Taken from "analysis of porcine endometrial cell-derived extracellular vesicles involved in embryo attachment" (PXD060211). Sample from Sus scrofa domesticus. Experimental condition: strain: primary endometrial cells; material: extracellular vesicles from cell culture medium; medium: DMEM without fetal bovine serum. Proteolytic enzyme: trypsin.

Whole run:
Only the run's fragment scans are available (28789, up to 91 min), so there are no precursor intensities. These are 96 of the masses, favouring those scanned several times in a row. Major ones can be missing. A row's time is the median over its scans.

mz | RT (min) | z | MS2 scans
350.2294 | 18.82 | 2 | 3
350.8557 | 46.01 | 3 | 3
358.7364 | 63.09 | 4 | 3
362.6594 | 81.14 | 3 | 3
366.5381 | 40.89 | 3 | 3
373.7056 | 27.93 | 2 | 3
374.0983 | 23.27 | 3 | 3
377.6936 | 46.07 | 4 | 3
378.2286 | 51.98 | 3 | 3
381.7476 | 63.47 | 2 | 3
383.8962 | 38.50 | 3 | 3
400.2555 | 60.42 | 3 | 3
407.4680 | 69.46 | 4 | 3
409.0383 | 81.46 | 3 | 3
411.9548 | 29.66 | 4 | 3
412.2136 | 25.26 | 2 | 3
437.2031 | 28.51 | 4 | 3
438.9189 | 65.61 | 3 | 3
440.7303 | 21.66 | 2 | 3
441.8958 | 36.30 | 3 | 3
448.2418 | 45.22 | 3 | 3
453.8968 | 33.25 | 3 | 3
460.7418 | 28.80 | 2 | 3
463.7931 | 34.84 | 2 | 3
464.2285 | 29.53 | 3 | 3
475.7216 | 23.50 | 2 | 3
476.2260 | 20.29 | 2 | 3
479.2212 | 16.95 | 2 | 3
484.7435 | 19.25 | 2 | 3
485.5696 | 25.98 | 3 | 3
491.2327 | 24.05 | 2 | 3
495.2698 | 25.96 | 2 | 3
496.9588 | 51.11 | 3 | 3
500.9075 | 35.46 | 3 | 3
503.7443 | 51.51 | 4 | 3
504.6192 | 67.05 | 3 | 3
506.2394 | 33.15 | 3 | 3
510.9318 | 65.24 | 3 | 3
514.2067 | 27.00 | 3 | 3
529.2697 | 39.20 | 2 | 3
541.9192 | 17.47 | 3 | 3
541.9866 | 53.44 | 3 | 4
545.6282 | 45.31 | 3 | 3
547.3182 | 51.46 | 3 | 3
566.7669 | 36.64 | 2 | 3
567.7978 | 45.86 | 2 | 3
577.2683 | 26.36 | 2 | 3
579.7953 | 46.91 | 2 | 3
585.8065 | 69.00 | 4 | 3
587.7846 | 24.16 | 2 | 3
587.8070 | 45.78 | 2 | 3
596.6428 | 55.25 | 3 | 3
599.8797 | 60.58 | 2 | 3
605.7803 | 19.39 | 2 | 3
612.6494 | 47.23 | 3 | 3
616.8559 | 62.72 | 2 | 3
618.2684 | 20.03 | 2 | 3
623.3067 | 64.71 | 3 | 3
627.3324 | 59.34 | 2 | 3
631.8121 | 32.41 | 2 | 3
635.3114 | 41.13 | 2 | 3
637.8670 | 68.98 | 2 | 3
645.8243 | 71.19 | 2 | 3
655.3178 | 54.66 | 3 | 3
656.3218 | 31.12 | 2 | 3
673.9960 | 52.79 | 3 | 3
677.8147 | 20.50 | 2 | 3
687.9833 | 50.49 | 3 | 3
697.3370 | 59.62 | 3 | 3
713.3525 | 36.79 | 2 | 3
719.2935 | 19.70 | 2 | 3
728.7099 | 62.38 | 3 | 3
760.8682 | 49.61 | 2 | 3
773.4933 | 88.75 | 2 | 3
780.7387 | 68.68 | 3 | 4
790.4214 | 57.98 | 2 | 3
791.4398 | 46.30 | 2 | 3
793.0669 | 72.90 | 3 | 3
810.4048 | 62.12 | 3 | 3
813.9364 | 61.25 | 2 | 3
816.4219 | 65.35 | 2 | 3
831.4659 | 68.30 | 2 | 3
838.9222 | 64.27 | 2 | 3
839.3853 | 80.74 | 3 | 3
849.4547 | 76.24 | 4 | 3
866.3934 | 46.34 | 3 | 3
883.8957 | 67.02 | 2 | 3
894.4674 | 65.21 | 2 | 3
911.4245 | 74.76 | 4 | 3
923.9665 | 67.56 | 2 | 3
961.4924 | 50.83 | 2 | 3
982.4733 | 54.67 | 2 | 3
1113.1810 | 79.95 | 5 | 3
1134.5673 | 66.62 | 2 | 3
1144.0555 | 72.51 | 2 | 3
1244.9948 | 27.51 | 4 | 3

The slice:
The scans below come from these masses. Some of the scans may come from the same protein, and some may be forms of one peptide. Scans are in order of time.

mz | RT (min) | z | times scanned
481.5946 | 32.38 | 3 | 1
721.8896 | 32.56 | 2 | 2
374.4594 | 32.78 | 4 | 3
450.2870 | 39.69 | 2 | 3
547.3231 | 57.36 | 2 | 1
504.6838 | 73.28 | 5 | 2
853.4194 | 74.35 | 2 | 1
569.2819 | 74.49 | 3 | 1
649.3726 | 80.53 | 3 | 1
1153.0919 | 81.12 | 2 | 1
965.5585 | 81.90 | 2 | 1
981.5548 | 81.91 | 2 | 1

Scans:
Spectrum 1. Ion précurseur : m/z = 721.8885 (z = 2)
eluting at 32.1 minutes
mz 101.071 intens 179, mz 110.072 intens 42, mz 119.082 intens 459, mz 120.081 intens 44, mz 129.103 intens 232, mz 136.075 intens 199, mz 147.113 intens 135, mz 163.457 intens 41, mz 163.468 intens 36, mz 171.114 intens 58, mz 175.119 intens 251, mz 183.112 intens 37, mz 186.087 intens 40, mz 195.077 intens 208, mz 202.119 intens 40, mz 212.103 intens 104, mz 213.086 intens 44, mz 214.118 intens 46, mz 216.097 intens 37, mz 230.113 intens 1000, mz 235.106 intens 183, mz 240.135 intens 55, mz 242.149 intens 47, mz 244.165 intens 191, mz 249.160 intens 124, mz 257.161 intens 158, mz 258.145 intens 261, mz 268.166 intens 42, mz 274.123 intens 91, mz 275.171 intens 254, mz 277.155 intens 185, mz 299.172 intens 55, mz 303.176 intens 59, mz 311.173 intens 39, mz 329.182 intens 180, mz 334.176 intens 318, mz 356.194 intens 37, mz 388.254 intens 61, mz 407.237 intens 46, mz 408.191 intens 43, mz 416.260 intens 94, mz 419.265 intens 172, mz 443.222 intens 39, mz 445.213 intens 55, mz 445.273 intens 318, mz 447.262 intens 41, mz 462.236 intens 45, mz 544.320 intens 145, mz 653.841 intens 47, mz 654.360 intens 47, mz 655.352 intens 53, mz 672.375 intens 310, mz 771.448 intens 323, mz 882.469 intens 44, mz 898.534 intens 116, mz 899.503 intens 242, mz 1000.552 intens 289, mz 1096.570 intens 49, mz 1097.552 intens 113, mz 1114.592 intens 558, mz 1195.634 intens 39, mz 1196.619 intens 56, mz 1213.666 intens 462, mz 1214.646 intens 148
Hits:
#1 TQVNTQVQQLQR (secure, 99%)
Interpreted peaks:
| m/z | ion |
|---|---|
| 101.07 | imm(Q) |
| 175.12 | y1 |
| 202.12 | a2 |
| 212.10 | b2-H2O |
| 213.09 | b2-NH3 |
| 214.12 | int VN |
| 216.10 | int NT |
| 230.11 | b2 |
| 242.15 | int QL |
| 303.18 | y2 |
| 311.17 | b3-H2O |
| 329.18 | b3 |
| 356.19 | int QVQ |
| 416.26 | y3 |
| 443.22 | b4 |
| 544.32 | y4 |
| 655.35 | y5-NH3 |
| 672.38 | y5 |
| 771.45 | y6 |
| 882.47 | y7-NH3 |
| 899.50 | y7 |
| 1000.55 | y8 |
| 1096.57 | y9-H2O |
| 1114.59 | y9 |
| 1213.67 | y10 |

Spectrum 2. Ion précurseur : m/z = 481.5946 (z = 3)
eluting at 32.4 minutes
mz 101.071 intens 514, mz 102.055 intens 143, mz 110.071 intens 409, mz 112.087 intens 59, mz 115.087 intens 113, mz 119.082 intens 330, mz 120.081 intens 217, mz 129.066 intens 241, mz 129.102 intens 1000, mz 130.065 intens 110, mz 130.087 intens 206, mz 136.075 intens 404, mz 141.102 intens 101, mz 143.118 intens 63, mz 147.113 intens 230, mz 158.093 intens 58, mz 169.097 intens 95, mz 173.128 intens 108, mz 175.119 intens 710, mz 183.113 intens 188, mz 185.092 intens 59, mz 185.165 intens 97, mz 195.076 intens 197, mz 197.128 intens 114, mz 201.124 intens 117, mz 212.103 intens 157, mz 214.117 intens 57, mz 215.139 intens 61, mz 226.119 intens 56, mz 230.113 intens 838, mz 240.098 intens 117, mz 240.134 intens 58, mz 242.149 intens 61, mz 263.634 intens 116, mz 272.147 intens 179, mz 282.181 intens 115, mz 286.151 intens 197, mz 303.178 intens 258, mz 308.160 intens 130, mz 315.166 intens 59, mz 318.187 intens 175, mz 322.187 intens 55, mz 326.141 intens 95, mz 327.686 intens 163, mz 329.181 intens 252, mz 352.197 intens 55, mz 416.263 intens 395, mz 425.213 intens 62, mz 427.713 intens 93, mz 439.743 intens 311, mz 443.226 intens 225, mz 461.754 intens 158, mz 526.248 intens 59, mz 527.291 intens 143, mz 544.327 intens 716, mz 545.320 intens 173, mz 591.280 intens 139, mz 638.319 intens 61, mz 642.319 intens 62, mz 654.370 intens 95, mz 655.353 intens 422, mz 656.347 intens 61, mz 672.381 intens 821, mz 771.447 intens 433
Same neutral mass as scan 1, at another charge and at about the same time. Shared peaks include that scan's b3, b4, y1, y2, y3, y4, y5 and y6.
Hits:
#1 TQVNTQVQQLQR (secure, 99%)
Interpreted peaks:
| m/z | ion |
|---|---|
| 101.07 | imm(Q) |
| 112.09 | imm(R-NH3) |
| 158.09 | y1-NH3 |
| 175.12 | y1 |
| 212.10 | b2-H2O |
| 214.12 | int VN |
| 230.11 | b2 |
| 242.15 | int QL |
| 286.15 | y2-NH3 |
| 303.18 | y2 |
| 315.17 | int VNT |
| 329.18 | b3 |
| 416.26 | y3 |
| 425.21 | b4-H2O |
| 443.23 | b4 |
| 527.29 | y4-NH3 |
| 544.33 | y4 |
| 655.35 | y5-NH3 |
| 672.38 | y5 |
| 771.45 | y6 |

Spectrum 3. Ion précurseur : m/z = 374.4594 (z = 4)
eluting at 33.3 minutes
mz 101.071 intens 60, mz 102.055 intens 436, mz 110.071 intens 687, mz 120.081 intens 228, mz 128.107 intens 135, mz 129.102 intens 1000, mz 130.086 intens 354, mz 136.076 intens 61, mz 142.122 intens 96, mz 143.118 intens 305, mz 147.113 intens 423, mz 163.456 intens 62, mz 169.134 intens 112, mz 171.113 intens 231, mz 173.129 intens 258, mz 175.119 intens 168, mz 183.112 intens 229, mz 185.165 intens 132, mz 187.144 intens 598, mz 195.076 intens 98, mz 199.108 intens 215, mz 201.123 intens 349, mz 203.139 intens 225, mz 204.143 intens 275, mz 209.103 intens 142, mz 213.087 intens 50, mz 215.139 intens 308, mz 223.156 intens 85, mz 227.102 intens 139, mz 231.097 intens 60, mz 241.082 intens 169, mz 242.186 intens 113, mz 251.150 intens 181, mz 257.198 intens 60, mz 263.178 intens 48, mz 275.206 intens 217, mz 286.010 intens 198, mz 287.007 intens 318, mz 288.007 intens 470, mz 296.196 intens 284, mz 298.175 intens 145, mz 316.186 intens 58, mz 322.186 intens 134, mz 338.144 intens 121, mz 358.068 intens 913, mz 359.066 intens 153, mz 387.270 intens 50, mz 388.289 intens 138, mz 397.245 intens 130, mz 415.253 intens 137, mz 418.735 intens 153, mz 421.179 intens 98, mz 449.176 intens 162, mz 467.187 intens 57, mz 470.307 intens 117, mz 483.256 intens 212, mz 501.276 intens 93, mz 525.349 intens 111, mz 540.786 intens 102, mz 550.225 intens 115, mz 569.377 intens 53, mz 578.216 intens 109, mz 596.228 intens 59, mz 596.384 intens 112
Hits:
#1 VTLTPEEEAHLKK (secure, 99%)
Interpreted peaks:
| m/z | ion |
|---|---|
| 102.06 | imm(E) |
| 110.07 | imm(H) |
| 129.10 | y1-H2O |
| 130.09 | y1-NH3 |
| 147.11 | y1 |
| 173.13 | a2 |
| 183.11 | b2-H2O |
| 201.12 | b2 |
| 257.20 | y2-H2O |
| 263.18 | y4^2 |
| 275.21 | y2 |
| 296.20 | b3-H2O |
| 298.18 | int TLT-H2O |
| 316.19 | int TLT |
| 322.19 | int AHL |
| 338.14 | int EAH |
| 388.29 | y3 |
| 397.25 | b4-H2O |
| 415.25 | b4 |
| 418.74 | y7-H2O^2 |
| 467.19 | int EEAH |
| 483.26 | y8-H2O^2 |
| 525.35 | y4 |
| 540.79 | y9^2 |
| 596.38 | y5 |

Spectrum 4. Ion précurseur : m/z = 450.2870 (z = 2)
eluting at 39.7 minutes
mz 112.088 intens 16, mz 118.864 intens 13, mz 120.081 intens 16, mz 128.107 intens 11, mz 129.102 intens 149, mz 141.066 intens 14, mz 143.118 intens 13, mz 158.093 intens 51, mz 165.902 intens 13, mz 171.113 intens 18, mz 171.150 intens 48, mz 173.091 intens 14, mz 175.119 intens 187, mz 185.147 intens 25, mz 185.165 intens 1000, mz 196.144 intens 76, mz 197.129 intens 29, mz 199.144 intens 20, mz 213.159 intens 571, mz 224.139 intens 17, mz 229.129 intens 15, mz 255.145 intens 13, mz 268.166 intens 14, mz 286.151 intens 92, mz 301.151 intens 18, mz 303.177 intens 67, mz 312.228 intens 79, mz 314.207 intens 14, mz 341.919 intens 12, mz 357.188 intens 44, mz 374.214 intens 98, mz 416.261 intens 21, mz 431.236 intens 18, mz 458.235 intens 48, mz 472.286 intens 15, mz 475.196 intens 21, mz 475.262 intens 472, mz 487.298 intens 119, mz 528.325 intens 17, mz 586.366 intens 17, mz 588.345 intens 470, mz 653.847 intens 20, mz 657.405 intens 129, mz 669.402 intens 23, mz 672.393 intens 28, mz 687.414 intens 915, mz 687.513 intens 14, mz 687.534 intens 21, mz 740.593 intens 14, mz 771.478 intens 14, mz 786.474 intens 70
Hits:
#1 LVVITAGAR (secure, 99%)
Interpreted peaks:
| m/z | ion |
|---|---|
| 112.09 | imm(R-NH3) |
| 158.09 | y1-NH3 |
| 171.15 | int VV-CO |
| 173.09 | int TA |
| 175.12 | y1 |
| 185.17 | a2 |
| 199.14 | int VV |
| 213.16 | b2 |
| 229.13 | y2-NH3 |
| 286.15 | y3-NH3 |
| 301.15 | int TAGA |
| 303.18 | y3 |
| 312.23 | b3 |
| 314.21 | int VIT |
| 357.19 | y4-NH3 |
| 374.21 | y4 |
| 458.24 | y5-NH3 |
| 475.26 | y5 |
| 588.35 | y6 |
| 669.40 | y7-H2O |
| 687.41 | y7 |

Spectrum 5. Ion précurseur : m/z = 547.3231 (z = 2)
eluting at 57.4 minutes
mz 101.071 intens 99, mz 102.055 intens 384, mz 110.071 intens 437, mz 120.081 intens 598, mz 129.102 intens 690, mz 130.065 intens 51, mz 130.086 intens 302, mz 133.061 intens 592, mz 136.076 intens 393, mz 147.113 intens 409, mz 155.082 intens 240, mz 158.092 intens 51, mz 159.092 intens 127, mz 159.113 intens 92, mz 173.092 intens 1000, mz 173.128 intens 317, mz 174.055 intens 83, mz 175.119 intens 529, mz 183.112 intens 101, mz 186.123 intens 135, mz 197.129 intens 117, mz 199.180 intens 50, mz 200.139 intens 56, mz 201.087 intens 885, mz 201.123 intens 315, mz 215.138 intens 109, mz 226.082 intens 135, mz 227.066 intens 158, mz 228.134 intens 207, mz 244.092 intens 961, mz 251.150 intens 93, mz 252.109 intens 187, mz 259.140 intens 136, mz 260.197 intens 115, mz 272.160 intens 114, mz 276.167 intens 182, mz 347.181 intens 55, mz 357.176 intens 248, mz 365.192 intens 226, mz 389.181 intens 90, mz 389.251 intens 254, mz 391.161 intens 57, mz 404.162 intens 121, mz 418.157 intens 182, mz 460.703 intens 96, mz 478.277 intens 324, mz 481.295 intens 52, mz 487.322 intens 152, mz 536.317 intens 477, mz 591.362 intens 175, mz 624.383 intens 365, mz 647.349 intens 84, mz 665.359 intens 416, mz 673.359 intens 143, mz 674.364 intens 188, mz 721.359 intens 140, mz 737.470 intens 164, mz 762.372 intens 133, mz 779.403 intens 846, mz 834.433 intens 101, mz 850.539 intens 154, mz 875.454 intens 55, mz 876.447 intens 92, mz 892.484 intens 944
Hits:
#1 DQLIHNLLK (secure, 99%)
Interpreted peaks:
| m/z | ion |
|---|---|
| 101.07 | imm(Q) |
| 110.07 | imm(H) |
| 129.10 | y1-H2O |
| 130.09 | y1-NH3 |
| 147.11 | y1 |
| 226.08 | b2-H2O |
| 227.07 | b2-NH3 |
| 244.09 | b2 |
| 260.20 | y2 |
| 357.18 | b3 |
| 365.19 | int IHN |
| 478.28 | int LIHN |
| 481.30 | y8-NH3^2 |
| 487.32 | y4 |
| 624.38 | y5 |
| 721.36 | b6 |
| 737.47 | y6 |
| 834.43 | b7 |
| 850.54 | y7 |
Looks chimeric with: AELNEFLTR, 2+, precursor 546.79. Ions: y1 175.12, b2 201.09, y2 276.17, y3 389.25, y4 536.32, y5 665.36, y6 779.40, y7 892.48

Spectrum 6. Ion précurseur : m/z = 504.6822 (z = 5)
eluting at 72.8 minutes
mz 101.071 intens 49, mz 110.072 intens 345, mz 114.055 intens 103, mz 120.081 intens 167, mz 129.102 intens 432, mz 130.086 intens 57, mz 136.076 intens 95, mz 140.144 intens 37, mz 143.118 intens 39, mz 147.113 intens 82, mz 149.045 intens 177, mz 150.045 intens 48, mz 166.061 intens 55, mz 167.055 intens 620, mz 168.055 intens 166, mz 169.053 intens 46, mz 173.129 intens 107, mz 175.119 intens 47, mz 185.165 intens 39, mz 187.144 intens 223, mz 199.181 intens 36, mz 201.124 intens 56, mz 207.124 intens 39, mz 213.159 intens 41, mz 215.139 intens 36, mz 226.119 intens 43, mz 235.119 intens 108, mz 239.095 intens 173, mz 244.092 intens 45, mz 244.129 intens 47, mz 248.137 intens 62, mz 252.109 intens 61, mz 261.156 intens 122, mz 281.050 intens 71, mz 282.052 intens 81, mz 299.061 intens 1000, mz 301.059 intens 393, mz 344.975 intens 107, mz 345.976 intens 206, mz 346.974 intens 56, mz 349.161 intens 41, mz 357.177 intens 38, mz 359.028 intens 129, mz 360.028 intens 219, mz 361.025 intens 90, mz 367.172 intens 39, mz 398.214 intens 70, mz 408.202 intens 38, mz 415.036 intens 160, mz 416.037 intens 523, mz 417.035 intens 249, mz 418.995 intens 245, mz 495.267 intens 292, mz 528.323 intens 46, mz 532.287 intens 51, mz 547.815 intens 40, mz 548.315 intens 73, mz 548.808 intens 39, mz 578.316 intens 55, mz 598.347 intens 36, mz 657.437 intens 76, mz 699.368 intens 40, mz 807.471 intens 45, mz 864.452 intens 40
Hits:
#1 [Acetyl]-ATLKDQLIHNLLKEEHVPHNK (probable, 90%)
Interpreted peaks:
| m/z | ion |
|---|---|
| 101.07 | imm(Q) |
| 110.07 | imm(H) |
| 114.06 | b1 |
| 129.10 | y1-H2O |
| 130.09 | y1-NH3 |
| 147.11 | y1 |
| 244.13 | y2-NH3 |
| 248.14 | y4^2 |
| 261.16 | y2 |
| 398.21 | y3 |
| 495.27 | y4 |
| 532.29 | y13^3 |
| 699.37 | b6 |

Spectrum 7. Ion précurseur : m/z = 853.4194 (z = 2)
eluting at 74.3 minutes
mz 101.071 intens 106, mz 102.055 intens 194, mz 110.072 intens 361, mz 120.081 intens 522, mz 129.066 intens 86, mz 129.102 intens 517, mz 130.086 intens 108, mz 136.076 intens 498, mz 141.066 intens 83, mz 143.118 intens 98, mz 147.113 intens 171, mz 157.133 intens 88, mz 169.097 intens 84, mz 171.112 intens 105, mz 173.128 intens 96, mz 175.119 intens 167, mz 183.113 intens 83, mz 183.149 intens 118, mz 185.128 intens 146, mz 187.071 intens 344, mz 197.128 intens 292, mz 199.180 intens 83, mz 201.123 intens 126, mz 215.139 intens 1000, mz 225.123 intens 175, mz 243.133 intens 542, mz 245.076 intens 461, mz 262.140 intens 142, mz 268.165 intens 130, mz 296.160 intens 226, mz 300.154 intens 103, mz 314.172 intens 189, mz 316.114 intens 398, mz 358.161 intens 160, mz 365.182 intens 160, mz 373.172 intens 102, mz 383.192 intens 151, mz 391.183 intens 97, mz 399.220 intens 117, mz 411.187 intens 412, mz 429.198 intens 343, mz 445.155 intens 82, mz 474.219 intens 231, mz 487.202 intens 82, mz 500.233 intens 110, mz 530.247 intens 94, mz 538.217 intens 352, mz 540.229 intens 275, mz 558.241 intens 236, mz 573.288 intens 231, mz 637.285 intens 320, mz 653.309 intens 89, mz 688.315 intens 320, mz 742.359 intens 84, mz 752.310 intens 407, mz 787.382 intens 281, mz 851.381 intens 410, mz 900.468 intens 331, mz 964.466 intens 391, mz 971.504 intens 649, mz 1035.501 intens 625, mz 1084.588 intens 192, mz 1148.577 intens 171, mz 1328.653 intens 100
Hits:
#1 ELADEIALVDVM[Oxidation]EDK (probable, 90%)
Interpreted peaks:
| m/z | ion |
|---|---|
| 102.06 | a1 |
| 129.10 | y1-H2O |
| 130.09 | y1-NH3 |
| 147.11 | y1 |
| 157.13 | int LA-CO |
| 185.13 | int LA |
| 187.07 | int AD |
| 215.14 | a2 |
| 225.12 | b2-H2O |
| 243.13 | b2 |
| 245.08 | int DE |
| 262.14 | y2 |
| 296.16 | b3-H2O |
| 300.15 | int LAD |
| 314.17 | b3 |
| 316.11 | int ADE |
| 358.16 | int DEI |
| 373.17 | y3-H2O |
| 391.18 | y3 |
| 399.22 | int ALVD |
| 411.19 | b4-H2O |
| 429.20 | b4 |
| 474.22 | y8-NH3^2 |
| 530.25 | a5 |
| 538.22 | y4 |
| 540.23 | b5-H2O |
| 558.24 | b5 |
| 573.29 | y5-CH4SO |
| 637.29 | y5 |
| 653.31 | b6-H2O |
| 688.32 | y12-NH3^2 |
| 742.36 | b7 |
| 752.31 | y6 |
| 787.38 | y7-CH4SO |
| 851.38 | y7 |
| 900.47 | y8-CH4SO |
| 964.47 | y8 |
| 971.50 | y9-CH4SO |
| 1035.50 | y9 |
| 1084.59 | y10-CH4SO |
| 1148.58 | y10 |
| 1328.65 | y12-CH4SO |

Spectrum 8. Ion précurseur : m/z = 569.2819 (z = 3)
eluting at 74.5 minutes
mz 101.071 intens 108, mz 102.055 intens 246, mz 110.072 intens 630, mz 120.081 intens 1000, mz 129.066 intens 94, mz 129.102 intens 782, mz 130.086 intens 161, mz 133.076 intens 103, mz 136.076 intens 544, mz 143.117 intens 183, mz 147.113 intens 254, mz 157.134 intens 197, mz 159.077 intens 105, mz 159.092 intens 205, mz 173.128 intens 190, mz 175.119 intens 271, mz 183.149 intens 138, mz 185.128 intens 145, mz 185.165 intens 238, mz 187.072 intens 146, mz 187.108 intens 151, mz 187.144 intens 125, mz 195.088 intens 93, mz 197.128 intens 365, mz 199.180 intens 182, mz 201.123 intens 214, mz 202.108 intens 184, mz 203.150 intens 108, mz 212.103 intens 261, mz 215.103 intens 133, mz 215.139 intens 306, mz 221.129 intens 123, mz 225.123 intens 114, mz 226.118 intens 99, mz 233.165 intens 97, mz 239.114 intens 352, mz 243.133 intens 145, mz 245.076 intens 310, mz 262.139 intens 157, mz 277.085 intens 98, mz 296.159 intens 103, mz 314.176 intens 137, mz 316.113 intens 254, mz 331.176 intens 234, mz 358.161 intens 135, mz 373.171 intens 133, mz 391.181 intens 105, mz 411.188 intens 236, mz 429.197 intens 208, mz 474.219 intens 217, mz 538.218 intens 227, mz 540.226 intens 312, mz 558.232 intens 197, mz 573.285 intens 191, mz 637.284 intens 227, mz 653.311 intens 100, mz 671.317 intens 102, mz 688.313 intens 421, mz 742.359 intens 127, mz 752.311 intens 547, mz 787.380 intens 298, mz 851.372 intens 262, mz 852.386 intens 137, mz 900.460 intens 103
Same neutral mass as scan 7, at another charge and at about the same time. The peaks in common include that scan's b7, y1, y2, y3, y4, y5, y6 and y7.
Hits:
#1 ELADEIALVDVM[Oxidation]EDK (probable, 90%)
Interpreted peaks:
| m/z | ion |
|---|---|
| 102.06 | a1 |
| 129.10 | y1-H2O |
| 130.09 | y1-NH3 |
| 147.11 | y1 |
| 215.14 | a2 |
| 225.12 | b2-H2O |
| 243.13 | b2 |
| 262.14 | y2 |
| 296.16 | b3-H2O |
| 316.11 | int ADE |
| 358.16 | int DEI |
| 373.17 | y3-H2O |
| 391.18 | y3 |
| 411.19 | b4-H2O |
| 429.20 | b4 |
| 474.22 | y8-NH3^2 |
| 538.22 | y4 |
| 540.23 | b5-H2O |
| 558.23 | b5 |
| 573.29 | y5-CH4SO |
| 637.28 | y5 |
| 653.31 | b6-H2O |
| 671.32 | b6 |
| 688.31 | y12-NH3^2 |
| 742.36 | b7 |
| 752.31 | y6 |
| 787.38 | y7-CH4SO |
| 851.37 | y7 |
| 900.46 | y8-CH4SO |

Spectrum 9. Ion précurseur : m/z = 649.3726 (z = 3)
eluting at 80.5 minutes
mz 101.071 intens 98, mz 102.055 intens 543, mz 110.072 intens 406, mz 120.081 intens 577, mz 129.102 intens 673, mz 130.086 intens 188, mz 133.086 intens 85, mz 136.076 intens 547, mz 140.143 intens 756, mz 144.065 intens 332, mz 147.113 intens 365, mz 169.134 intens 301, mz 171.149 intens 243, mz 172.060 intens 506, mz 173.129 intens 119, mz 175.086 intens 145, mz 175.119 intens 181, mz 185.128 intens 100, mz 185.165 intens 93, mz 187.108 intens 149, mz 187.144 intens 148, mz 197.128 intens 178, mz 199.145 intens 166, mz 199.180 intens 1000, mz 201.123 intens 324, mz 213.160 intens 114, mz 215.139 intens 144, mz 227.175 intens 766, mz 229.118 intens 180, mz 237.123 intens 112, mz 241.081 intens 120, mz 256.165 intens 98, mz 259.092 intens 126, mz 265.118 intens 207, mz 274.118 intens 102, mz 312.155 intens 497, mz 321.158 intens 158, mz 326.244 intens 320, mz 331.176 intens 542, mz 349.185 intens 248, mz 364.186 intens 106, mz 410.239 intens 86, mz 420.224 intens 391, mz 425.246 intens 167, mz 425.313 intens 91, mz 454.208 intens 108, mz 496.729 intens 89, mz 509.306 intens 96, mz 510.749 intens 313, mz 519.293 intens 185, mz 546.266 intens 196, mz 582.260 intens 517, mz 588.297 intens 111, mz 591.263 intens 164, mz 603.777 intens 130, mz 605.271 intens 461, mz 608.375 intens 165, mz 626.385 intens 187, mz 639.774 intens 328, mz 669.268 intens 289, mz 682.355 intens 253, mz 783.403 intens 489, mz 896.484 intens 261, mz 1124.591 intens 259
Hits:
#1 LLVVSNPVDILTYVAW[Oxidation]K (probable, 90%)
Interpreted peaks:
| m/z | ion |
|---|---|
| 129.10 | y1-H2O |
| 130.09 | y1-NH3 |
| 136.08 | imm(Y) |
| 147.11 | y1 |
| 199.18 | a2 |
| 227.18 | b2 |
| 312.16 | int PVD |
| 326.24 | b3 |
| 331.18 | y2-H2O |
| 349.19 | y2 |
| 364.19 | int TYV |
| 420.22 | y3 |
| 425.31 | b4 |
| 519.29 | y4 |
| 608.38 | b6-H2O |
| 626.39 | b6 |
| 682.36 | y5 |
| 783.40 | y6 |
| 896.48 | y7 |
| 1124.59 | y9 |

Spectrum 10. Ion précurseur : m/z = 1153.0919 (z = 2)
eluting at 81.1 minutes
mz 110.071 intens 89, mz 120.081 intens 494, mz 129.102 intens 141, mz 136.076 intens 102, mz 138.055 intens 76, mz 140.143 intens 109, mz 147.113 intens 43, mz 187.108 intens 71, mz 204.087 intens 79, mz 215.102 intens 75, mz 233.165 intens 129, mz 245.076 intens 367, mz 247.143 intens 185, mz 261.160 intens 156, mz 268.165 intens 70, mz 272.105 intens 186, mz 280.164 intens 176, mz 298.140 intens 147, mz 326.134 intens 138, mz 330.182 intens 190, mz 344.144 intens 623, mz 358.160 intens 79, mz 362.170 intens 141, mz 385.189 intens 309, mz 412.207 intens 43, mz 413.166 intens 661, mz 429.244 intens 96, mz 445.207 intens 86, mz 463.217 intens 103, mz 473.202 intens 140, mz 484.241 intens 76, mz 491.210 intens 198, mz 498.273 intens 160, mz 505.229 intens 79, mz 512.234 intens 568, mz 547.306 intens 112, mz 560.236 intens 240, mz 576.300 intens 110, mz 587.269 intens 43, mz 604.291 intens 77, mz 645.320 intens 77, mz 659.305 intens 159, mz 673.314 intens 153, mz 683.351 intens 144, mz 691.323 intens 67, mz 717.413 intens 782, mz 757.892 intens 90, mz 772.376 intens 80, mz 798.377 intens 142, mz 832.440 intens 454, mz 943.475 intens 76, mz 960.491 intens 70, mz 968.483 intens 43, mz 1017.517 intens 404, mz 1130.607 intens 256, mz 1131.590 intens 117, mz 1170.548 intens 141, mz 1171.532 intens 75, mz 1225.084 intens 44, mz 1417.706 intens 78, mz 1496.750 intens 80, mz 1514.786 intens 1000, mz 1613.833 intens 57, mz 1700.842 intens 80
Hits:
#1 EDVFLSVPC[+71.0371]ILGQN[+0.9840]GISDVVK selected as M+1 (probable, 85%)
Interpreted peaks:
| m/z | ion |
|---|---|
| 120.08 | imm(F) |
| 129.10 | y1-H2O |
| 147.11 | y1 |
| 187.11 | int SV |
| 215.10 | int DV |
| 233.17 | int FL-CO |
| 245.08 | b2 |
| 247.14 | int VF |
| 261.16 | int FL |
| 272.11 | int PC[+71.0371] |
| 326.13 | b3-H2O |
| 344.14 | b3 |
| 362.17 | int DVF |
| 385.19 | int PC[+71.0371]I |
| 463.22 | a4 |
| 473.20 | b4-H2O |
| 491.21 | b4 |
| 498.27 | int PC[+71.0371]IL |
| 547.31 | y5 |
| 576.30 | a5 |
| 604.29 | b5 |
| 673.31 | b6-H2O |
| 683.35 | int PC[+71.0371]ILGQ |
| 691.32 | b6 |
| 717.41 | y7 |
| 757.89 | y14^2 |
| 772.38 | b7-H2O |
| 832.44 | y8 |
| 943.48 | y9-NH3 |
| 960.49 | y9 |
| 1017.52 | y10 |
| 1130.61 | y11 |
| 1496.75 | y14-H2O |
| 1514.79 | y14 |
| 1613.83 | y15 |

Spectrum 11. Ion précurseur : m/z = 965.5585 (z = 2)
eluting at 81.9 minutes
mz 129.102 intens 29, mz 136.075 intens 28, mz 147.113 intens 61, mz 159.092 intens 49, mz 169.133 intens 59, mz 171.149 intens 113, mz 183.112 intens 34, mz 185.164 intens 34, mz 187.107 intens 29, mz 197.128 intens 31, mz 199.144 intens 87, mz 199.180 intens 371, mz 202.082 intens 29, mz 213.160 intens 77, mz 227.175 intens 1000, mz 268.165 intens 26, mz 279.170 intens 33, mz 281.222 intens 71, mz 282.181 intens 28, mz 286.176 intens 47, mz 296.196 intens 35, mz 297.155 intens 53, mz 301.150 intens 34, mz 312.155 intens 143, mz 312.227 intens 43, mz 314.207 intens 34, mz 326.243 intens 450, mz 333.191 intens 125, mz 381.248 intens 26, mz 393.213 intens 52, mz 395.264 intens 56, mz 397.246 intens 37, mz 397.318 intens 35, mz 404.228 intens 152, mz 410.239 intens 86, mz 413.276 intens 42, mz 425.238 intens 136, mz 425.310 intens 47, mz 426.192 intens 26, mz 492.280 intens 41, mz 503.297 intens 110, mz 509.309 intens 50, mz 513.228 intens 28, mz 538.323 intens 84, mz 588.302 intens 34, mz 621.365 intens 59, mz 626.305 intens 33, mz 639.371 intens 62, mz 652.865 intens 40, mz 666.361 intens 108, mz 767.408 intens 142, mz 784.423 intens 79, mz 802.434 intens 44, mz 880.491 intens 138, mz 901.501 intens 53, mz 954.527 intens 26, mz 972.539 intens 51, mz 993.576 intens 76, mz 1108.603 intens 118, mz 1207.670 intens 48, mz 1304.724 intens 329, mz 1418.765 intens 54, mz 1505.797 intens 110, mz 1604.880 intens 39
Against scan 9, this peptide measures about 15.99 Da lighter. Shared peaks include that scan's b2, b3, b4 and y1. Shifted by that mass: that scan's y2 to 333.19, y3 to 404.23, y4 to 503.30, y5 to 666.36, y6 to 767.41.
Hits:
#1 LLVVSNPVDILTYVAWK (secure, 99%)
Interpreted peaks:
| m/z | ion |
|---|---|
| 129.10 | y1-H2O |
| 136.08 | imm(Y) |
| 147.11 | y1 |
| 159.09 | imm(W) |
| 169.13 | int PV-CO |
| 171.15 | int VV-CO |
| 185.16 | int LV-CO |
| 187.11 | int VS |
| 197.13 | int PV |
| 199.14 | int VV |
| 199.18 | a2 |
| 202.08 | int SN |
| 213.16 | int LV |
| 227.18 | b2 |
| 268.17 | int VVS-H2O |
| 286.18 | int VVS |
| 301.15 | int VSN |
| 312.16 | int PVD |
| 312.23 | int LVV |
| 326.24 | b3 |
| 333.19 | y2 |
| 397.32 | a4 |
| 404.23 | y3 |
| 425.24 | int PVDI |
| 425.31 | b4 |
| 503.30 | y4 |
| 538.32 | int PVDIL |
| 639.37 | int PVDILT |
| 652.87 | y11^2 |
| 666.36 | y5 |
| 767.41 | y6 |
| 880.49 | y7 |
| 993.58 | y8 |
| 1108.60 | y9 |
| 1207.67 | y10 |
| 1304.72 | y11 |
| 1418.77 | y12 |
| 1505.80 | y13 |
| 1604.88 | y14 |

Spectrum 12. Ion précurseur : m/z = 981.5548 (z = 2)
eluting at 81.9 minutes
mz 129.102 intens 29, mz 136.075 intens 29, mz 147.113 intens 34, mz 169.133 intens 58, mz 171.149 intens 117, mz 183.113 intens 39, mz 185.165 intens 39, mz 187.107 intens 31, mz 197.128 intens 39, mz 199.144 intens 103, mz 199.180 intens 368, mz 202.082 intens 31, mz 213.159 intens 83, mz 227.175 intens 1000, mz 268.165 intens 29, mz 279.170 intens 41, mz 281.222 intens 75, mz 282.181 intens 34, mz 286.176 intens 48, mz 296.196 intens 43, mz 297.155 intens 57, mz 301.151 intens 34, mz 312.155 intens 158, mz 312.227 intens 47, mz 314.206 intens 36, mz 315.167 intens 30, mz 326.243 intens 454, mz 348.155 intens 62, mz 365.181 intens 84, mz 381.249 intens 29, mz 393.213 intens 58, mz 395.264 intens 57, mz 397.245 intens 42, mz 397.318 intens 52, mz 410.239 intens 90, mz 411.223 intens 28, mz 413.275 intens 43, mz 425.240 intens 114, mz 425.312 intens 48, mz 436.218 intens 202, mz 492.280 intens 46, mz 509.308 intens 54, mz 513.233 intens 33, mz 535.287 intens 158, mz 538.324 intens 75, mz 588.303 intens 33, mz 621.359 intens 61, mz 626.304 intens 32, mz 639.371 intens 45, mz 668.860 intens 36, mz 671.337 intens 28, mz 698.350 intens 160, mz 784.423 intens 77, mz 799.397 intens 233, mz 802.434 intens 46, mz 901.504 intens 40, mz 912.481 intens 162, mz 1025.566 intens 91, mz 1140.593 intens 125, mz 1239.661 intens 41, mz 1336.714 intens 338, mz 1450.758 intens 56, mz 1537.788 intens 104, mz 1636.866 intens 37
Relative to scan 11, the neutral mass is about 31.99 Da heavier. Shared peaks include that scan's b2, b3, b4 and y1. Moved by the same mass: scan 11's y2 to 365.18, y3 to 436.22, y4 to 535.29, y5 to 698.35, y6 to 799.40.
Hits:
#1 LLVVSNPVDILTYVAW[Dioxidation]K (probable, 90%)
Interpreted peaks:
| m/z | ion |
|---|---|
| 129.10 | y1-H2O |
| 136.08 | imm(Y) |
| 147.11 | y1 |
| 169.13 | int PV-CO |
| 171.15 | int VV-CO |
| 185.17 | int LV-CO |
| 187.11 | int VS |
| 197.13 | int PV |
| 199.14 | int VV |
| 199.18 | a2 |
| 202.08 | int SN |
| 213.16 | int LV |
| 227.18 | b2 |
| 268.17 | int VVS-H2O |
| 286.18 | int VVS |
| 301.15 | int VSN |
| 312.16 | int PVD |
| 312.23 | int LVV |
| 326.24 | b3 |
| 348.16 | y2-NH3 |
| 365.18 | y2 |
| 397.32 | a4 |
| 425.24 | int PVDI |
| 425.31 | b4 |
| 436.22 | y3 |
| 535.29 | y4 |
| 538.32 | int PVDIL |
| 639.37 | int PVDILT |
| 668.86 | y11^2 |
| 698.35 | y5 |
| 799.40 | y6 |
| 912.48 | y7 |
| 1025.57 | y8 |
| 1140.59 | y9 |
| 1239.66 | y10 |
| 1336.71 | y11 |
| 1450.76 | y12 |
| 1537.79 | y13 |
| 1636.87 | y14 |

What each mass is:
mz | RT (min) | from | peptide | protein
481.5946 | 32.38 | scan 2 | TQVNTQVQQLQR | APOA4
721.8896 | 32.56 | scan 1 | TQVNTQVQQLQR | APOA4
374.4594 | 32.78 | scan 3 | VTLTPEEEAHLKK | LDHA
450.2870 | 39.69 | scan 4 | LVVITAGAR | LDHA
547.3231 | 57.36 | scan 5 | DQLIHNLLK | LDHA
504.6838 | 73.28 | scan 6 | [Acetyl]-ATLKDQLIHNLLKEEHVPHNK | LDHA
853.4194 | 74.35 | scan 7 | ELADEIALVDVM[Oxidation]EDK | LDHA
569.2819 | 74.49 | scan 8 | ELADEIALVDVM[Oxidation]EDK | LDHA
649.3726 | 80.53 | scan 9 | LLVVSNPVDILTYVAW[Oxidation]K | LDHA
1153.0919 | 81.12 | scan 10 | EDVFLSVPC[+71.0371]ILGQN[+0.9840]GISDVVK selected as M+1 | LDHA
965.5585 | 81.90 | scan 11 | LLVVSNPVDILTYVAWK | LDHA
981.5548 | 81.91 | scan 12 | LLVVSNPVDILTYVAW[Dioxidation]K | LDHA

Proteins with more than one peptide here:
- Scans 3, 4, 5, 6, 7, 8, 9, 10, 11 and 12: 7 peptides of L-lactate dehydrogenase A chain (LDHA, P00339). These scans cover residues 2-22, 43-57, 91-99, 133-149 and 285-318 of its 332 residues.